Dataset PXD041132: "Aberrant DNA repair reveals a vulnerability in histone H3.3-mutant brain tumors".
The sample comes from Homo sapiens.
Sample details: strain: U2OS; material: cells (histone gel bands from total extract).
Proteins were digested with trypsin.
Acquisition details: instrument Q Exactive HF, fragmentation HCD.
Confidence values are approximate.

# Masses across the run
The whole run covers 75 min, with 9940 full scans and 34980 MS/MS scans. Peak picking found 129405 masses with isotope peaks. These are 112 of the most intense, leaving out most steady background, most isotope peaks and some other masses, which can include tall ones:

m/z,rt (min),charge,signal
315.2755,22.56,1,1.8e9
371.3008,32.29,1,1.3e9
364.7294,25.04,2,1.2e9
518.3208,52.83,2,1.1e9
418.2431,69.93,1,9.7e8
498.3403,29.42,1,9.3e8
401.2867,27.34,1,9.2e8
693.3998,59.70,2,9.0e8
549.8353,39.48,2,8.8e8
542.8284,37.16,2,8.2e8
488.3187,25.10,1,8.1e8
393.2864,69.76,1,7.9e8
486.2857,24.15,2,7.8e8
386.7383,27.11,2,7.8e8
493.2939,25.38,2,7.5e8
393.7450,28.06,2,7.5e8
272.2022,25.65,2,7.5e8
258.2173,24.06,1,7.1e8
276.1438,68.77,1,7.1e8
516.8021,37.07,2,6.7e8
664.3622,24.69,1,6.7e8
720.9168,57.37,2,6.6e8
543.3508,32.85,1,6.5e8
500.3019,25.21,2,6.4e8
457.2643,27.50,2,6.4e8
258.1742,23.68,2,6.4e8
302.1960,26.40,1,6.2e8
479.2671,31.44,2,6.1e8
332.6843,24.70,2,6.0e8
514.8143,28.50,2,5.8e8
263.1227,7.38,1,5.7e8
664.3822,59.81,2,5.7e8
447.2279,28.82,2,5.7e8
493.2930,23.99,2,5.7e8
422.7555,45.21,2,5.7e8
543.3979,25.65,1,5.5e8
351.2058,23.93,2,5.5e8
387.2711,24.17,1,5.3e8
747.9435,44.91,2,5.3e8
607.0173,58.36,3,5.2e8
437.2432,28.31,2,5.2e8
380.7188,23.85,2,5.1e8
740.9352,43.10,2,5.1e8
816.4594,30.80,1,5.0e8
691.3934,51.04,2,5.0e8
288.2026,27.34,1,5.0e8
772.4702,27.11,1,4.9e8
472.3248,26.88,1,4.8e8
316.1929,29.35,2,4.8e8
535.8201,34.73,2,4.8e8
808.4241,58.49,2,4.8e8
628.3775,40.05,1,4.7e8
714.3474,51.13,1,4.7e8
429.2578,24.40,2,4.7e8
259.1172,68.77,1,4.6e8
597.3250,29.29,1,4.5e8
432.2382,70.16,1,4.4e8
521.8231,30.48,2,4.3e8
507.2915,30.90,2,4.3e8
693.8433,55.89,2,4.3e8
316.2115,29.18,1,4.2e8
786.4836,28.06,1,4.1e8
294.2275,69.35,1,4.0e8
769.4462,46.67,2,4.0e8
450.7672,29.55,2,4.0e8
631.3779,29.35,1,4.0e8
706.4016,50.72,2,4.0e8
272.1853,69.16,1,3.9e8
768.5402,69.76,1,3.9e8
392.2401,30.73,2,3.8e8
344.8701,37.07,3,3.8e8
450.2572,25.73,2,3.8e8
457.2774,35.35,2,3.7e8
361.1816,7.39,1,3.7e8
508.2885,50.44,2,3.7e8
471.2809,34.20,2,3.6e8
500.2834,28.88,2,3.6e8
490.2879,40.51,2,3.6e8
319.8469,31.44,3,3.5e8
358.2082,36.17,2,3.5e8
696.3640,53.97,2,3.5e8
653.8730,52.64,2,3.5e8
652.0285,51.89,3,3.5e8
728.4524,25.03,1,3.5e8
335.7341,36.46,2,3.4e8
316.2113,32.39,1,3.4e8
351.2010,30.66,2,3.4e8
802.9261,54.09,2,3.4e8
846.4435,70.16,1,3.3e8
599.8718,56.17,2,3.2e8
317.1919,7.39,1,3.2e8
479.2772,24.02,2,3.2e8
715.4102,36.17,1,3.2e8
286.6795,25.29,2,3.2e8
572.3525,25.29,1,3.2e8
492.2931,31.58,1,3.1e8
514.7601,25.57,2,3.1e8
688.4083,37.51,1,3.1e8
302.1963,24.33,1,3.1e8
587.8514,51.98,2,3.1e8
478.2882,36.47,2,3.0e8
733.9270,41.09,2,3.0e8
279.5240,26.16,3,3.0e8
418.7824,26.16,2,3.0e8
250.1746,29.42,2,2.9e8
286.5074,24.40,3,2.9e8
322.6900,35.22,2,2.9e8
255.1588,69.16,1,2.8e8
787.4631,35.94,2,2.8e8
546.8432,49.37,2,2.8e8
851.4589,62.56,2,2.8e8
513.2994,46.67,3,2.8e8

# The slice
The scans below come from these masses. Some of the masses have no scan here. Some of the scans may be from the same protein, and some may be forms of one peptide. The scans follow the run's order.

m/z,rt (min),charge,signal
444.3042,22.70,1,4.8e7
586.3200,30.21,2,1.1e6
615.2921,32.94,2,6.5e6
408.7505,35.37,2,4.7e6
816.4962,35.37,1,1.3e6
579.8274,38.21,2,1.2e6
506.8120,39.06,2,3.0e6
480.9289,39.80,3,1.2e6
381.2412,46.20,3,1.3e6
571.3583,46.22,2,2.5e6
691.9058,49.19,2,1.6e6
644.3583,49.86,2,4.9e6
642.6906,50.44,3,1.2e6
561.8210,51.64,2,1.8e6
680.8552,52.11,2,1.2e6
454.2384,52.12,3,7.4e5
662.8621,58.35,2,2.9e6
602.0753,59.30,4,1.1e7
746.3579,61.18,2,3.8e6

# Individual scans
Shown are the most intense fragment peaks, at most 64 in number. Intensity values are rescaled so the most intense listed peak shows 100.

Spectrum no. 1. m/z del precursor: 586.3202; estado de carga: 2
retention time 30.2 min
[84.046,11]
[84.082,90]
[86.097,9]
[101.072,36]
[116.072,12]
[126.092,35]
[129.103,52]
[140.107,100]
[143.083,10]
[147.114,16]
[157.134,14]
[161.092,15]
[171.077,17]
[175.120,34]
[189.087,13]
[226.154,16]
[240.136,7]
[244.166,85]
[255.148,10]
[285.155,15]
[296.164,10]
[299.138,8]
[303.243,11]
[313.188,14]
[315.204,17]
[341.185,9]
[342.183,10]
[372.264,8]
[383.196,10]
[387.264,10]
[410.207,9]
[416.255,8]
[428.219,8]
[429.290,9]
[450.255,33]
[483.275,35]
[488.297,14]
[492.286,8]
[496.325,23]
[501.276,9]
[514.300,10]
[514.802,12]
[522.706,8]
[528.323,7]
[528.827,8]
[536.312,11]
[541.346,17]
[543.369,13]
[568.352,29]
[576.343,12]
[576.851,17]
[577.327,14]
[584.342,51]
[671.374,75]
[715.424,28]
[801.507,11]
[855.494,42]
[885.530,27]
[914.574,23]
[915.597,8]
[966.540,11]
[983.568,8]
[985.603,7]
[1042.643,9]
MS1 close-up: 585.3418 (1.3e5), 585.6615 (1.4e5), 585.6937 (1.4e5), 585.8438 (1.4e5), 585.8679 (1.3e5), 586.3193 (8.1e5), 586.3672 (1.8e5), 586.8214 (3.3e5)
Proposed sequence: STQK(prop)SPATAPK
Estimated confidence: high
Protein: Rho GTPase-activating protein 1 (ARHGAP1, Q07960)
Peaks accounted for: 147.114 = y1, 244.166 = y2, 315.204 = y3, 416.255 = y4, 584.342 = y6, 671.374 = y7, 855.494 = y8, 983.568 = y9, 492.286 = y9²⁺, 189.087 = b2, 501.276 = b4, 129.103 = y1-H2O, 226.154 = y2-H2O, 966.540 = y9-NH3, 483.275 = y9-H2O²⁺, 171.077 = b2-H2O, 299.138 = b3-H2O, 161.092 = a2, 341.185 = internal-PATA, 84.046 = immonium Q-NH3, 84.082 = immonium K-NH3, 101.072 = immonium Q

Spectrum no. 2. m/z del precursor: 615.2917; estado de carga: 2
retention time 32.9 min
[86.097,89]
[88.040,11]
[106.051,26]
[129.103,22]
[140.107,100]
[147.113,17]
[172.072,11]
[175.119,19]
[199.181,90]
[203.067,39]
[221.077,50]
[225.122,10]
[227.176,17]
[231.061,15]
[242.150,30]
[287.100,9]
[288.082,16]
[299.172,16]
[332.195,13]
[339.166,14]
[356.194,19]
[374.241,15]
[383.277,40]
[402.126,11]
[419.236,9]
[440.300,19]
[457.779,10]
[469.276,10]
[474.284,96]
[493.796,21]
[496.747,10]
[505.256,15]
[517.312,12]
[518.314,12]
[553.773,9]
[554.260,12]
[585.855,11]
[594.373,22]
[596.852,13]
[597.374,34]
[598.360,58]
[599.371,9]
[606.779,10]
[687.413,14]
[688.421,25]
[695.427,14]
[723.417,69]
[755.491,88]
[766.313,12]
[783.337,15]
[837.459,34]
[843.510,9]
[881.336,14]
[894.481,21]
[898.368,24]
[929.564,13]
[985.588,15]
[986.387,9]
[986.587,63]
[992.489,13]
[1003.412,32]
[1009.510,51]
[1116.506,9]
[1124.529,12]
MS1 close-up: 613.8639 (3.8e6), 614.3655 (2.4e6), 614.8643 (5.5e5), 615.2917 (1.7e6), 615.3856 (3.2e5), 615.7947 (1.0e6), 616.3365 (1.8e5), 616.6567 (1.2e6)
Proposed sequence: LIRGPGENGDDS
Estimated confidence: very high
Protein: Twinfilin-2 (TWF2, Q6IBS0)
Peaks accounted for: 106.051 = y1, 221.077 = y2, 1003.412 = y10, 1116.506 = y11, 227.176 = b2, 383.277 = b3, 440.300 = b4, 594.373 = b6, 723.417 = b7, 837.459 = b8, 419.236 = b8²⁺, 894.481 = b9, 1009.510 = b10, 505.256 = b10²⁺, 1124.529 = b11, 88.040 = y1-H2O, 203.067 = y2-H2O, 986.387 = y10-NH3, 992.489 = b10-NH3, 496.747 = b10-NH3²⁺, 553.773 = b11-H2O²⁺, 554.260 = b11-NH3²⁺, 199.181 = a2, 606.779 = p-NH3²⁺, 172.072 = internal-NG, 231.061 = internal-DD, 287.100 = internal-NGD, 288.082 = internal-GDD, 402.126 = internal-NGDD, 86.097 = immonium L/I

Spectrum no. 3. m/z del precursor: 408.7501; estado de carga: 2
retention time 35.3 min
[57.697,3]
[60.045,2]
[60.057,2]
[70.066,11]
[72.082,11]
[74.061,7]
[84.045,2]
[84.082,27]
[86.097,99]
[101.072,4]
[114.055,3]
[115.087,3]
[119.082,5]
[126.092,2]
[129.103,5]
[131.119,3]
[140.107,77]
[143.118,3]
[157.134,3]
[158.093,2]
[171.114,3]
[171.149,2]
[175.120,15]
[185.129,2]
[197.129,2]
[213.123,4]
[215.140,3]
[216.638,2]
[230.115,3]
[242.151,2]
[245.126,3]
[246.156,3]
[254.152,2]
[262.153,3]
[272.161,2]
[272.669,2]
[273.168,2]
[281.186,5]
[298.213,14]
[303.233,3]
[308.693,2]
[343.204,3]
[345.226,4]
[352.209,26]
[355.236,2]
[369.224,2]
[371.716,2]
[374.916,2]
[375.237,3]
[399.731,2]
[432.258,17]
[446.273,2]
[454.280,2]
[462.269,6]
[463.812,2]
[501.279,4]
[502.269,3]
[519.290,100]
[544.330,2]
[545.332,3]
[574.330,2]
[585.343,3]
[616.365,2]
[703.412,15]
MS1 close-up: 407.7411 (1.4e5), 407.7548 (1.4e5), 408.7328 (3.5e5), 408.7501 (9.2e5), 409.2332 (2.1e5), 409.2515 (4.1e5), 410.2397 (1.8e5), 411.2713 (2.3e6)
Proposed sequence: LK(prop)GSLSR
Estimated confidence: high
Protein: NADH dehydrogenase [ubiquinone] flavoprotein 1, mitochondrial (NDUFV1, P49821)
Peaks accounted for: 175.120 = y1, 262.153 = y2, 375.237 = y3, 462.269 = y4, 519.290 = y5, 703.412 = y6, 352.209 = y6²⁺, 298.213 = b2, 355.236 = b3, 158.093 = y1-NH3, 245.126 = y2-NH3, 501.279 = y5-H2O, 502.269 = y5-NH3, 343.204 = y6-H2O²⁺, 281.186 = b2-NH3, 213.123 = b4-NH3²⁺, 242.151 = internal-K(prop)G, 60.045 = immonium S, 86.097 = immonium L/I

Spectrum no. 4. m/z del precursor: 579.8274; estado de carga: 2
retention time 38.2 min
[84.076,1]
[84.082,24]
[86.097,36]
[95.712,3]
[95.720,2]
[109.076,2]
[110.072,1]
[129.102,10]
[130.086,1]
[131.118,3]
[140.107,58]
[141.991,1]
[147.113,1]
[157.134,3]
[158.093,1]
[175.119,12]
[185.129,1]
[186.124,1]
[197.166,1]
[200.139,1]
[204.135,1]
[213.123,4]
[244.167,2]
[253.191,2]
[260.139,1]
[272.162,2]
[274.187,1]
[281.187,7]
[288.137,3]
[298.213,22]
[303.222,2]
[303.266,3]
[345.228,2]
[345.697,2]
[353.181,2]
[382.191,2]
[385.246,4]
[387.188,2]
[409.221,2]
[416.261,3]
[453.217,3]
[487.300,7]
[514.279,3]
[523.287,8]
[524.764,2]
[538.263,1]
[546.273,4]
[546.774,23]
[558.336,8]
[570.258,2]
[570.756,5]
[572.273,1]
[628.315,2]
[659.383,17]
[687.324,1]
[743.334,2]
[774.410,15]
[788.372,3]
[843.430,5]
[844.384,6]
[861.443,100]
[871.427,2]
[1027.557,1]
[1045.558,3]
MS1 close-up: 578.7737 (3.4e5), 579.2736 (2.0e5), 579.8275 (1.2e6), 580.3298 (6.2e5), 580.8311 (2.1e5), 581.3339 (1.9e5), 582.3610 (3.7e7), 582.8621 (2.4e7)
Proposed sequence: LK(prop)SDTAAAAVR
Estimated confidence: high
Protein: Ubiquitin-like modifier-activating enzyme 1 (UBA1, P22314)
Peaks accounted for: 175.119 = y1, 274.187 = y2, 345.228 = y3, 416.261 = y4, 487.300 = y5, 558.336 = y6, 659.383 = y7, 774.410 = y8, 861.443 = y9, 1045.558 = y10, 523.287 = y10²⁺, 298.213 = b2, 385.246 = b3, 158.093 = y1-NH3, 843.430 = y9-H2O, 1027.557 = y10-H2O, 514.279 = y10-H2O²⁺, 281.187 = b2-NH3, 244.167 = internal-K(prop)S-CO, 272.162 = internal-K(prop)S, 387.188 = internal-K(prop)SD, 86.097 = immonium L/I

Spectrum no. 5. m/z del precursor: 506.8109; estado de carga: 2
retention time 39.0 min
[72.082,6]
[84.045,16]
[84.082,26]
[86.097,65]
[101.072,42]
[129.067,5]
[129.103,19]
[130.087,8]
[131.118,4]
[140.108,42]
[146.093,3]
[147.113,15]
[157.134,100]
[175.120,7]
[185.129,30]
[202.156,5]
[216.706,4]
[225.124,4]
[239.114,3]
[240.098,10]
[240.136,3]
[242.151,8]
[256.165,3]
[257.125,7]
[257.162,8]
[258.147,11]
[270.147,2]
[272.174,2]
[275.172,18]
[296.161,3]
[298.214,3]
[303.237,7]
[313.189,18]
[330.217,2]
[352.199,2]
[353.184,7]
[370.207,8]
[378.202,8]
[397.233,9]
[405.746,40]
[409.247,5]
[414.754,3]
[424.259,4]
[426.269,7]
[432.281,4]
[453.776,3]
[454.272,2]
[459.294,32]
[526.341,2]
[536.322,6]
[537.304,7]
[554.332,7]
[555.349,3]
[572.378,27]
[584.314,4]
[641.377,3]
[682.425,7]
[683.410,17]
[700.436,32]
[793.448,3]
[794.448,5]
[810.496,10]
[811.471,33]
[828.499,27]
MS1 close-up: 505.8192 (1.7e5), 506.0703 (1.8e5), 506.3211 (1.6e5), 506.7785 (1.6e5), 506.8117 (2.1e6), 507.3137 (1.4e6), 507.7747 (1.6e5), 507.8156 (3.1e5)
Proposed sequence: ALQQLK(prop)QK
Estimated confidence: high
Protein: Twinfilin-2 (TWF2, Q6IBS0)
Peaks accounted for: 147.113 = y1, 275.172 = y2, 459.294 = y3, 572.378 = y4, 700.436 = y5, 828.499 = y6, 414.754 = y6²⁺, 185.129 = b2, 313.189 = b3, 554.332 = b5, 129.103 = y1-H2O, 130.087 = y1-NH3, 257.162 = y2-H2O, 258.147 = y2-NH3, 555.349 = y4-NH3, 683.410 = y5-NH3, 811.471 = y6-NH3, 296.161 = b3-NH3, 536.322 = b5-H2O, 537.304 = b5-NH3, 157.134 = a2, 526.341 = a5, 242.151 = internal-LQ, 257.125 = internal-QQ, 298.214 = internal-LK(prop), 370.207 = internal-LQQ, 426.269 = internal-QLK(prop), 84.045 = immonium Q-NH3, 84.082 = immonium K-NH3, 86.097 = immonium L/I, 101.072 = immonium Q

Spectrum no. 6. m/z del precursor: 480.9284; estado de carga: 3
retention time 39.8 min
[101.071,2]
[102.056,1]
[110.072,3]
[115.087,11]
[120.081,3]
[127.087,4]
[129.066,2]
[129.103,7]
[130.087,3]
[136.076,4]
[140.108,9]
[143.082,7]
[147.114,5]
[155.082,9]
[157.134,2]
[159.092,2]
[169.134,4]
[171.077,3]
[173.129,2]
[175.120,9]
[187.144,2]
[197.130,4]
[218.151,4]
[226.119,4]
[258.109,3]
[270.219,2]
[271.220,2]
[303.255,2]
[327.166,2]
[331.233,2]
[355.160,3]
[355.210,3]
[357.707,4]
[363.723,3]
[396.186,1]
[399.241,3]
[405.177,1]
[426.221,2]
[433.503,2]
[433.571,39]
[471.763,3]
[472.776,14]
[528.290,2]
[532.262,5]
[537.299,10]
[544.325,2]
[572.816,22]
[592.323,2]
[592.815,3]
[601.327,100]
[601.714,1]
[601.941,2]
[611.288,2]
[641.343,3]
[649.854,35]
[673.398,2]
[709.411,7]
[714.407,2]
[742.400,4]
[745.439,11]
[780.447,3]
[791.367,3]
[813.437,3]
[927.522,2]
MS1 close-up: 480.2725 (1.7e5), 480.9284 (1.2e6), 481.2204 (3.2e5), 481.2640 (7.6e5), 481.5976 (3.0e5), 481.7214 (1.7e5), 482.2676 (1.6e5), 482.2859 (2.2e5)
Proposed sequence: AAPGAEFAPNK(prop)RR
Estimated confidence: high
Protein: Non-POU domain-containing octamer-binding protein (NONO, Q15233)
Peaks accounted for: 175.120 = y1, 363.723 = y5²⁺, 399.241 = y6²⁺, 472.776 = y7²⁺, 537.299 = y8²⁺, 572.816 = y9²⁺, 601.327 = y10²⁺, 649.854 = y11²⁺, 433.571 = y11³⁺, 143.082 = b2, 709.411 = y5-NH3, 355.210 = y5-NH3²⁺, 780.447 = y6-NH3, 927.522 = y7-NH3, 528.290 = y8-H2O²⁺, 592.323 = y10-H2O²⁺, 592.815 = y10-NH3²⁺, 641.343 = y11-NH3²⁺, 115.087 = a2, 101.071 = internal-GA-CO, 127.087 = internal-PG-CO, 129.066 = internal-GA, 155.082 = internal-PG, 226.119 = internal-APG, 258.109 = internal-GAE, 355.160 = internal-PGAE, 405.177 = internal-GAEF, 102.056 = immonium E, 120.081 = immonium F

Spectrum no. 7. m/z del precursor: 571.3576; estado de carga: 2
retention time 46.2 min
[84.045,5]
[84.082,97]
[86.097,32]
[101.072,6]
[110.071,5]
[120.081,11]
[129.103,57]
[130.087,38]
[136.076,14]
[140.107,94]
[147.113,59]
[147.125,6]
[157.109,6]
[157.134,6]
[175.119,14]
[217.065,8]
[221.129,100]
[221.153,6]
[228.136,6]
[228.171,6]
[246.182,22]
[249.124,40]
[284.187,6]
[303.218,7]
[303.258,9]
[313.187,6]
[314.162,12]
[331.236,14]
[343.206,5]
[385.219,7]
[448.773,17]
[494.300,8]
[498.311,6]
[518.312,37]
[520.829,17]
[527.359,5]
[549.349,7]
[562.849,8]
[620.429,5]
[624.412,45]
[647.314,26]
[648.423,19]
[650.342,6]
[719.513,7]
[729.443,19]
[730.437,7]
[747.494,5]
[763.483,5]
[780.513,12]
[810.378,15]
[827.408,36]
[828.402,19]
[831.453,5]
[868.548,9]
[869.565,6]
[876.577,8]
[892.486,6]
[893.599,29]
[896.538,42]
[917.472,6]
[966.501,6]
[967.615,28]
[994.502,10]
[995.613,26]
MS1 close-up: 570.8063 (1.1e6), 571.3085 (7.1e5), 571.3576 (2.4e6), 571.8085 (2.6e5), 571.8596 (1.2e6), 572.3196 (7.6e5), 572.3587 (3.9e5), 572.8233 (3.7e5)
Proposed sequence: TFLRPPK(prop)VK
Estimated confidence: high
Protein: DnaJ homolog subfamily C member 8 (DNAJC8, O75937)
Peaks accounted for: 147.113 = y1, 246.182 = y2, 527.359 = y4, 624.412 = y5, 780.513 = y6, 893.599 = y7, 249.124 = b2, 518.312 = b4, 896.538 = b7, 448.773 = b7²⁺, 995.613 = b8, 498.311 = b8²⁺, 129.103 = y1-H2O, 130.087 = y1-NH3, 228.171 = y2-H2O, 763.483 = y6-NH3, 876.577 = y7-NH3, 221.129 = a2, 868.548 = a7, 967.615 = a8, 562.849 = p-NH3²⁺, 84.082 = immonium K-NH3, 86.097 = immonium L/I, 120.081 = immonium F

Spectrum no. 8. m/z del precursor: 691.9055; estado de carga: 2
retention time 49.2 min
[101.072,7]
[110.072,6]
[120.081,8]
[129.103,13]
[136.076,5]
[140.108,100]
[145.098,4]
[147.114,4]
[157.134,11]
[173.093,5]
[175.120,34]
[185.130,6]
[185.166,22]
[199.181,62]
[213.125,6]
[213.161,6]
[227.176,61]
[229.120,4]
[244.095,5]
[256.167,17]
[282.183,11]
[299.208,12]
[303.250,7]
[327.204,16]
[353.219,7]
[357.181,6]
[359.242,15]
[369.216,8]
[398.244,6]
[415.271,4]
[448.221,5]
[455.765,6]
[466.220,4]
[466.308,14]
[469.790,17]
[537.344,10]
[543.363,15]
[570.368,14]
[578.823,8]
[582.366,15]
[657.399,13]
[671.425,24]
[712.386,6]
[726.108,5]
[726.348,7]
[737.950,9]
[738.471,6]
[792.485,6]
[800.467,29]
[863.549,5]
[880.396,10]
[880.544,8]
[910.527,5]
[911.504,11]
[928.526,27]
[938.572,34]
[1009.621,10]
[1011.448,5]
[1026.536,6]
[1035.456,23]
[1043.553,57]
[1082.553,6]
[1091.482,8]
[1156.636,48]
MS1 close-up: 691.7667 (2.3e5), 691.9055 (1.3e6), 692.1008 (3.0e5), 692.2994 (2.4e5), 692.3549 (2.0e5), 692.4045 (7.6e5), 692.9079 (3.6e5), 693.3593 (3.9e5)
Proposed sequence: LLLDQEQK(prop)K(prop)R
Estimated confidence: high
Protein: DnaJ homolog subfamily C member 8 (DNAJC8, O75937)
Peaks accounted for: 175.120 = y1, 359.242 = y2, 543.363 = y3, 671.425 = y4, 800.467 = y5, 928.526 = y6, 1043.553 = y7, 1156.636 = y8, 578.823 = y8²⁺, 227.176 = b2, 712.386 = b6, 911.504 = y6-NH3, 455.765 = y6-H2O²⁺, 1026.536 = y7-NH3, 199.181 = a2, 229.120 = internal-LD, 244.095 = internal-DQ, 357.181 = internal-LDQ, 101.072 = immonium Q

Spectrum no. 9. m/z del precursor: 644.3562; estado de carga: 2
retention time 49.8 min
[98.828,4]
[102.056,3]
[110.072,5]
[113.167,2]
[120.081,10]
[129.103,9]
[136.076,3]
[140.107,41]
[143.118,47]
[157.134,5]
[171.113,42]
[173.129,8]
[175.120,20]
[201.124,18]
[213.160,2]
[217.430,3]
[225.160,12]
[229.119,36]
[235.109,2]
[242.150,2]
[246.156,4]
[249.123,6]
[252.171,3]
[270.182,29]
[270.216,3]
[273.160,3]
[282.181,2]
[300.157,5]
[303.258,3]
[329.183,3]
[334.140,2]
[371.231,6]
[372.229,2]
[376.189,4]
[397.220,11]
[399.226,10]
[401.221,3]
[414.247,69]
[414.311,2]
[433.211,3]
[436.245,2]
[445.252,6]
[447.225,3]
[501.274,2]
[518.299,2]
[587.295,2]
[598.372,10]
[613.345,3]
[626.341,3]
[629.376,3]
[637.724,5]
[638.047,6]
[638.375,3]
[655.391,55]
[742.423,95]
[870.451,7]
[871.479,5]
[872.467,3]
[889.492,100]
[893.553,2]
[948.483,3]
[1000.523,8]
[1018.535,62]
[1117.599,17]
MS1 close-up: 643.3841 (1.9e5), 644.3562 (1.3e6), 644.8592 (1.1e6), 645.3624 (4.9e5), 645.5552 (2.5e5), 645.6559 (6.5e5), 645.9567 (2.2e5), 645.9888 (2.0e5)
Proposed sequence: GIVEFSGK(prop)PAAR
Estimated confidence: high
Protein: Non-POU domain-containing octamer-binding protein (NONO, Q15233)
Peaks accounted for: 175.120 = y1, 246.156 = y2, 414.247 = y4, 598.372 = y5, 655.391 = y6, 742.423 = y7, 889.492 = y8, 445.252 = y8²⁺, 1018.535 = y9, 1117.599 = y10, 171.113 = b2, 270.182 = b3, 399.226 = b4, 397.220 = y4-NH3, 871.479 = y8-H2O, 872.467 = y8-NH3, 436.245 = y8-H2O²⁺, 1000.523 = y9-H2O, 252.171 = b3-H2O, 143.118 = a2, 371.231 = a4, 201.124 = internal-VE-CO, 213.160 = internal-IV, 229.119 = internal-VE, 235.109 = internal-FS, 242.150 = internal-GK(prop), 282.181 = internal-K(prop)P, 329.183 = internal-SGK(prop), 376.189 = internal-VEF, 102.056 = immonium E, 120.081 = immonium F

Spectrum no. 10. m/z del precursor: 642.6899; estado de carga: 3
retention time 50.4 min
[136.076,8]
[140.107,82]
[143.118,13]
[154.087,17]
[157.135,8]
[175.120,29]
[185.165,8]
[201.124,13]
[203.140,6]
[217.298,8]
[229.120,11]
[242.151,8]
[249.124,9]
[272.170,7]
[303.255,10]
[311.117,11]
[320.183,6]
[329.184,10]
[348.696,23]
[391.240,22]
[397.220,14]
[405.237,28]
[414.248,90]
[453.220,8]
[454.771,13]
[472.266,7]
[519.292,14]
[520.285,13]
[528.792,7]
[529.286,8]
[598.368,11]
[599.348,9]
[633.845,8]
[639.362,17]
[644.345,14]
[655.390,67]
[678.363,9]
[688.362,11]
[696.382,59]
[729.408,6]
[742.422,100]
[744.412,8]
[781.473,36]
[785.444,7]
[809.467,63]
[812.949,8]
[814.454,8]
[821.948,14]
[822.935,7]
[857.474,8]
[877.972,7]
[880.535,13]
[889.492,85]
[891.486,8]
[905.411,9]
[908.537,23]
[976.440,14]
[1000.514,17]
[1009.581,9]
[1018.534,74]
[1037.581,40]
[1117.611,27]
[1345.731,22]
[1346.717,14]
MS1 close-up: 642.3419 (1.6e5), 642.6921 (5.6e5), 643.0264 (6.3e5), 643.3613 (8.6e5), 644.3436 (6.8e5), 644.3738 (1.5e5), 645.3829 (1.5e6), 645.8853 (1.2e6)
Relative to scan 9, this peptide measures about 638.35 Da heavier. Recurring here: scan 9's y1, y4, y5, y6, y7, y8, y9 and y10. Shifted by that mass: that scan's b2 to 809.467 (b8 here), b3 to 908.537 (b9 here), b4 to 1037.581 (b10 here).
Proposed sequence: GRPSGK(prop)GIVEFSGK(prop)PAAR
Estimated confidence: high
Protein: Non-POU domain-containing octamer-binding protein (NONO, Q15233)
Peaks accounted for: 175.120 = y1, 414.248 = y4, 598.368 = y5, 655.390 = y6, 742.422 = y7, 889.492 = y8, 1018.534 = y9, 1117.611 = y10, 639.362 = b6, 320.183 = b6²⁺, 696.382 = b7, 348.696 = b7²⁺, 809.467 = b8, 405.237 = b8²⁺, 908.537 = b9, 454.771 = b9²⁺, 1037.581 = b10, 519.292 = b10²⁺, 397.220 = y4-NH3, 781.473 = a8, 880.535 = a9, 1009.581 = a10, 201.124 = internal-VE-CO, 229.120 = internal-VE, 242.151 = internal-GK(prop), 329.184 = internal-SGK(prop)

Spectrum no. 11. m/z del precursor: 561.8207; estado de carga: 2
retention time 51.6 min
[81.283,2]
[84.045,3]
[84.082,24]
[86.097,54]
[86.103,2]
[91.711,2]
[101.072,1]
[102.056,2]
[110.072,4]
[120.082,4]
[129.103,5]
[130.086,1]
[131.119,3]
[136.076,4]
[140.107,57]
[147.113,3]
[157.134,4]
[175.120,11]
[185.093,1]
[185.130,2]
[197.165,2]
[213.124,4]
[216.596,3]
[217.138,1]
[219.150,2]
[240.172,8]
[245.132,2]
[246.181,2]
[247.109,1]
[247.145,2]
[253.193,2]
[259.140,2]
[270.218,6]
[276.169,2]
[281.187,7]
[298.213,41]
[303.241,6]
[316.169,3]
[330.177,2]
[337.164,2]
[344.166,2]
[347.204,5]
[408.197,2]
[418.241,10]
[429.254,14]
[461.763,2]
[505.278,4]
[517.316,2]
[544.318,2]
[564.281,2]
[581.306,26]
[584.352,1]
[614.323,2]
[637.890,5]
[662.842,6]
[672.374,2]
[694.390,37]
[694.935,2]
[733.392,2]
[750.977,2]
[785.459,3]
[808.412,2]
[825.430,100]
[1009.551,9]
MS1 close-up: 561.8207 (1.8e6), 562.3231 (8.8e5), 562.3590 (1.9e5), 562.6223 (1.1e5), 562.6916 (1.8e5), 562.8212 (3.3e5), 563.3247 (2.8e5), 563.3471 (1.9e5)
Proposed sequence: LK(prop)MLYAATR
Estimated confidence: high
Protein: Twinfilin-2 (TWF2, Q6IBS0)
Peaks accounted for: 175.120 = y1, 276.169 = y2, 347.204 = y3, 418.241 = y4, 581.306 = y5, 694.390 = y6, 825.430 = y7, 1009.551 = y8, 505.278 = y8²⁺, 298.213 = b2, 429.254 = b3, 259.140 = y2-NH3, 330.177 = y3-NH3, 564.281 = y5-NH3, 281.187 = b2-NH3, 270.218 = a2, 217.138 = internal-ML-CO, 245.132 = internal-ML, 316.169 = internal-K(prop)M, 408.197 = internal-MLY, 86.097 = immonium L/I, 136.076 = immonium Y

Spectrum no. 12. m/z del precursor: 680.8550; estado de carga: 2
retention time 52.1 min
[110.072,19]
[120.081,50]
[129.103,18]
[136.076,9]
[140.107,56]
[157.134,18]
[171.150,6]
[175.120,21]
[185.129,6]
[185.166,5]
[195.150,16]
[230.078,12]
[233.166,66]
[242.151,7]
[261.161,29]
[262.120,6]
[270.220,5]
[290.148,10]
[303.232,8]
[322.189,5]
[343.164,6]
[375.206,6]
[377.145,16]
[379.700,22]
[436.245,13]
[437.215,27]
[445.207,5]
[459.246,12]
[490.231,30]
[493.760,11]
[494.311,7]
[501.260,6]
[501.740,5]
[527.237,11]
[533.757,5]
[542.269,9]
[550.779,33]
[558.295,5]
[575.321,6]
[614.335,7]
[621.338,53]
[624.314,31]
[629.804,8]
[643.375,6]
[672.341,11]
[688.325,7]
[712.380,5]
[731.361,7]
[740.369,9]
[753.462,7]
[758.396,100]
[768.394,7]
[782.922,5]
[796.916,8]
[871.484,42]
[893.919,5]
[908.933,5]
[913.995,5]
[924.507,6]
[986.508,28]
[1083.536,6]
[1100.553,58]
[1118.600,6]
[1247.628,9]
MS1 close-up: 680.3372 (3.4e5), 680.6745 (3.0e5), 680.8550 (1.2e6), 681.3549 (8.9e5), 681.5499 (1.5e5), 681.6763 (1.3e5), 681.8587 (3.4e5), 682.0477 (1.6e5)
Proposed sequence: LFNDIHK(prop)FRD
Estimated confidence: high
Protein: CCN family member 1 (CCN1, O00622)
Peaks accounted for: 290.148 = y2, 437.215 = y3, 621.338 = y4, 758.396 = y5, 379.700 = y5²⁺, 871.484 = y6, 436.245 = y6²⁺, 986.508 = y7, 493.760 = y7²⁺, 1100.553 = y8, 550.779 = y8²⁺, 1247.628 = y9, 624.314 = y9²⁺, 261.161 = b2, 375.206 = b3, 490.231 = b4, 740.369 = b6, 924.507 = b7, 614.335 = b9²⁺, 1083.536 = y8-NH3, 542.269 = y8-NH3²⁺, 233.166 = a2, 712.380 = a6, 672.341 = p-NH3²⁺, 230.078 = internal-ND, 262.120 = internal-FN, 322.189 = internal-HK(prop), 343.164 = internal-NDI, 377.145 = internal-FND, 110.072 = immonium H, 120.081 = immonium F

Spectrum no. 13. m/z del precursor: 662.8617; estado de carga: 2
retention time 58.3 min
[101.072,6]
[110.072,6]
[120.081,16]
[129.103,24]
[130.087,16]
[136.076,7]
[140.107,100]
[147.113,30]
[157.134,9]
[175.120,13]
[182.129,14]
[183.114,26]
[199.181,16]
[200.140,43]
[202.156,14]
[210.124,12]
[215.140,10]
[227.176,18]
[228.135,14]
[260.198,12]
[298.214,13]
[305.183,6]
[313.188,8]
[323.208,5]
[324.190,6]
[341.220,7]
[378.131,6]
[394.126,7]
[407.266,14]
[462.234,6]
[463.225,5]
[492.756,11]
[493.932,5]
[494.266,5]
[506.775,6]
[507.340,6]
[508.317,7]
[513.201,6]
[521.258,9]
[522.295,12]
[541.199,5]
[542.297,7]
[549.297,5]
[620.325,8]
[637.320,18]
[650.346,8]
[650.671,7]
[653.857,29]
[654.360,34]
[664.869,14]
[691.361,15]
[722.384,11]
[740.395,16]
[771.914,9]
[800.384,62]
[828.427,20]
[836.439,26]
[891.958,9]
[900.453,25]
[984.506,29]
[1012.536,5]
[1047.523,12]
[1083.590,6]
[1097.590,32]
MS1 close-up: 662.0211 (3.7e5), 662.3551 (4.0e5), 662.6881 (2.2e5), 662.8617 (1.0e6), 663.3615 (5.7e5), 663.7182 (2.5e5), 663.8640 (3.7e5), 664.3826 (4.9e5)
Proposed sequence: QVLK(prop)YDDFLK
Estimated confidence: high
Protein: Rho GTPase-activating protein 1 (ARHGAP1, Q07960)
Peaks accounted for: 147.113 = y1, 260.198 = y2, 407.266 = y3, 522.295 = y4, 637.320 = y5, 800.384 = y6, 984.506 = y7, 492.756 = y7²⁺, 1097.590 = y8, 549.297 = y8²⁺, 228.135 = b2, 341.220 = b3, 129.103 = y1-H2O, 130.087 = y1-NH3, 210.124 = b2-H2O, 323.208 = b3-H2O, 324.190 = b3-NH3, 508.317 = b4-NH3, 900.453 = b7-H2O, 1047.523 = b8-H2O, 101.072 = a1, 200.140 = a2, 653.857 = p-H2O²⁺, 298.214 = internal-LK(prop), 378.131 = internal-DDF, 394.126 = internal-YDD, 120.081 = immonium F, 136.076 = immonium Y, 654.360 = p-H2O²⁺+i

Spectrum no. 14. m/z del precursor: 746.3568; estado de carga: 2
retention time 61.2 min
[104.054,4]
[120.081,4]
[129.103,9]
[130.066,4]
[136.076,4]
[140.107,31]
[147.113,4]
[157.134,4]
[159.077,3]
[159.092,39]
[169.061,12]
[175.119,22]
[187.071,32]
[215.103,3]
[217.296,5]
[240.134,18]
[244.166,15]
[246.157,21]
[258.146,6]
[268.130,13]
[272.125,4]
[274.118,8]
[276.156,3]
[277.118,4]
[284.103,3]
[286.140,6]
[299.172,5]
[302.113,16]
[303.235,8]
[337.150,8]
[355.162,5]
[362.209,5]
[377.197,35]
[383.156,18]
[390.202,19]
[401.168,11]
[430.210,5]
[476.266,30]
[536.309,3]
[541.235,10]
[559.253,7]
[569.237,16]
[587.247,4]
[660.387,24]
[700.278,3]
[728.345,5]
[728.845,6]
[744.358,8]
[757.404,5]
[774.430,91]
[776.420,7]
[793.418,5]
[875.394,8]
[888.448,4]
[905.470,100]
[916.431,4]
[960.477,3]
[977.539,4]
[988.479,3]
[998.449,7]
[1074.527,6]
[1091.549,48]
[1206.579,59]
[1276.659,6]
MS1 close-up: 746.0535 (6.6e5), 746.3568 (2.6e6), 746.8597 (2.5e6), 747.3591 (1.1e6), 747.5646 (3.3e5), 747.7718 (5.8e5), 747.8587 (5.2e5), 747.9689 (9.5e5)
Proposed sequence: EGVDWMNK(prop)VMAR
Estimated confidence: high
Protein: NADH dehydrogenase [ubiquinone] flavoprotein 1, mitochondrial (NDUFV1, P49821)
Peaks accounted for: 175.119 = y1, 246.157 = y2, 377.197 = y3, 476.266 = y4, 660.387 = y5, 774.430 = y6, 905.470 = y7, 1091.549 = y8, 1206.579 = y9, 187.071 = b2, 286.140 = b3, 401.168 = b4, 587.247 = b5, 757.404 = y6-NH3, 888.448 = y7-NH3, 1074.527 = y8-NH3, 169.061 = b2-H2O, 268.130 = b3-H2O, 383.156 = b4-H2O, 569.237 = b5-H2O, 700.278 = b6-H2O, 998.449 = b8-H2O, 159.077 = a2, 258.146 = a3, 559.253 = a5, 215.103 = internal-VD, 272.125 = internal-GVD, 274.118 = internal-DW-CO, 299.172 = internal-NK(prop), 302.113 = internal-DW, 430.210 = internal-MNK(prop), 104.054 = immonium M, 159.092 = immonium W

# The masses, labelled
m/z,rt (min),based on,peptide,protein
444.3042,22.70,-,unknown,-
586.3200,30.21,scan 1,STQK(prop)SPATAPK,ARHGAP1
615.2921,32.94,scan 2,LIRGPGENGDDS,TWF2
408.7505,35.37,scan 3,LK(prop)GSLSR,NDUFV1
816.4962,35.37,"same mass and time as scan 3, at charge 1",LK(prop)GSLSR,NDUFV1
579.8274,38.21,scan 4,LK(prop)SDTAAAAVR,UBA1
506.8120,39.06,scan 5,ALQQLK(prop)QK,TWF2
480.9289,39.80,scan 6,AAPGAEFAPNK(prop)RR,NONO
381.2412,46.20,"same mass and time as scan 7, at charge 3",TFLRPPK(prop)VK,DNAJC8
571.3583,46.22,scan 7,TFLRPPK(prop)VK,DNAJC8
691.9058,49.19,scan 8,LLLDQEQK(prop)K(prop)R,DNAJC8
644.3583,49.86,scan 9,GIVEFSGK(prop)PAAR,NONO
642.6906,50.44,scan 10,GRPSGK(prop)GIVEFSGK(prop)PAAR,NONO
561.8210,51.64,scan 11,LK(prop)MLYAATR,TWF2
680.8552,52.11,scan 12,LFNDIHK(prop)FRD,CCN1
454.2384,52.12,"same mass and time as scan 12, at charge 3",LFNDIHK(prop)FRD,CCN1
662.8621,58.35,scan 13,QVLK(prop)YDDFLK,ARHGAP1
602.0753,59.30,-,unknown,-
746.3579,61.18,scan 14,EGVDWMNK(prop)VMAR,NDUFV1

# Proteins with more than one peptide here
- Scans 1 and 13: 2 peptides of Rho GTPase-activating protein 1 (ARHGAP1, Q07960). These scans cover residues 209-229 of its 439 residues.
- Scans 2, 5 and 11: 3 peptides of Twinfilin-2 (TWF2, Q6IBS0). These scans cover residues 97-105, 189-196 and 338-349 of its 349 residues.
- Scans 3 and 14: 2 peptides of NADH dehydrogenase [ubiquinone] flavoprotein 1, mitochondrial (NDUFV1, P49821). These scans cover residues 53-59 and 387-398 of its 464 residues.
- Scans 6, 9 and 10: 3 peptides of Non-POU domain-containing octamer-binding protein (NONO, Q15233). These scans cover residues 185-202 and 457-469 of its 471 residues.
- Scans 7 and 8: 2 peptides of DnaJ homolog subfamily C member 8 (DNAJC8, O75937). These scans cover residues 109-118 and 240-248 of its 253 residues.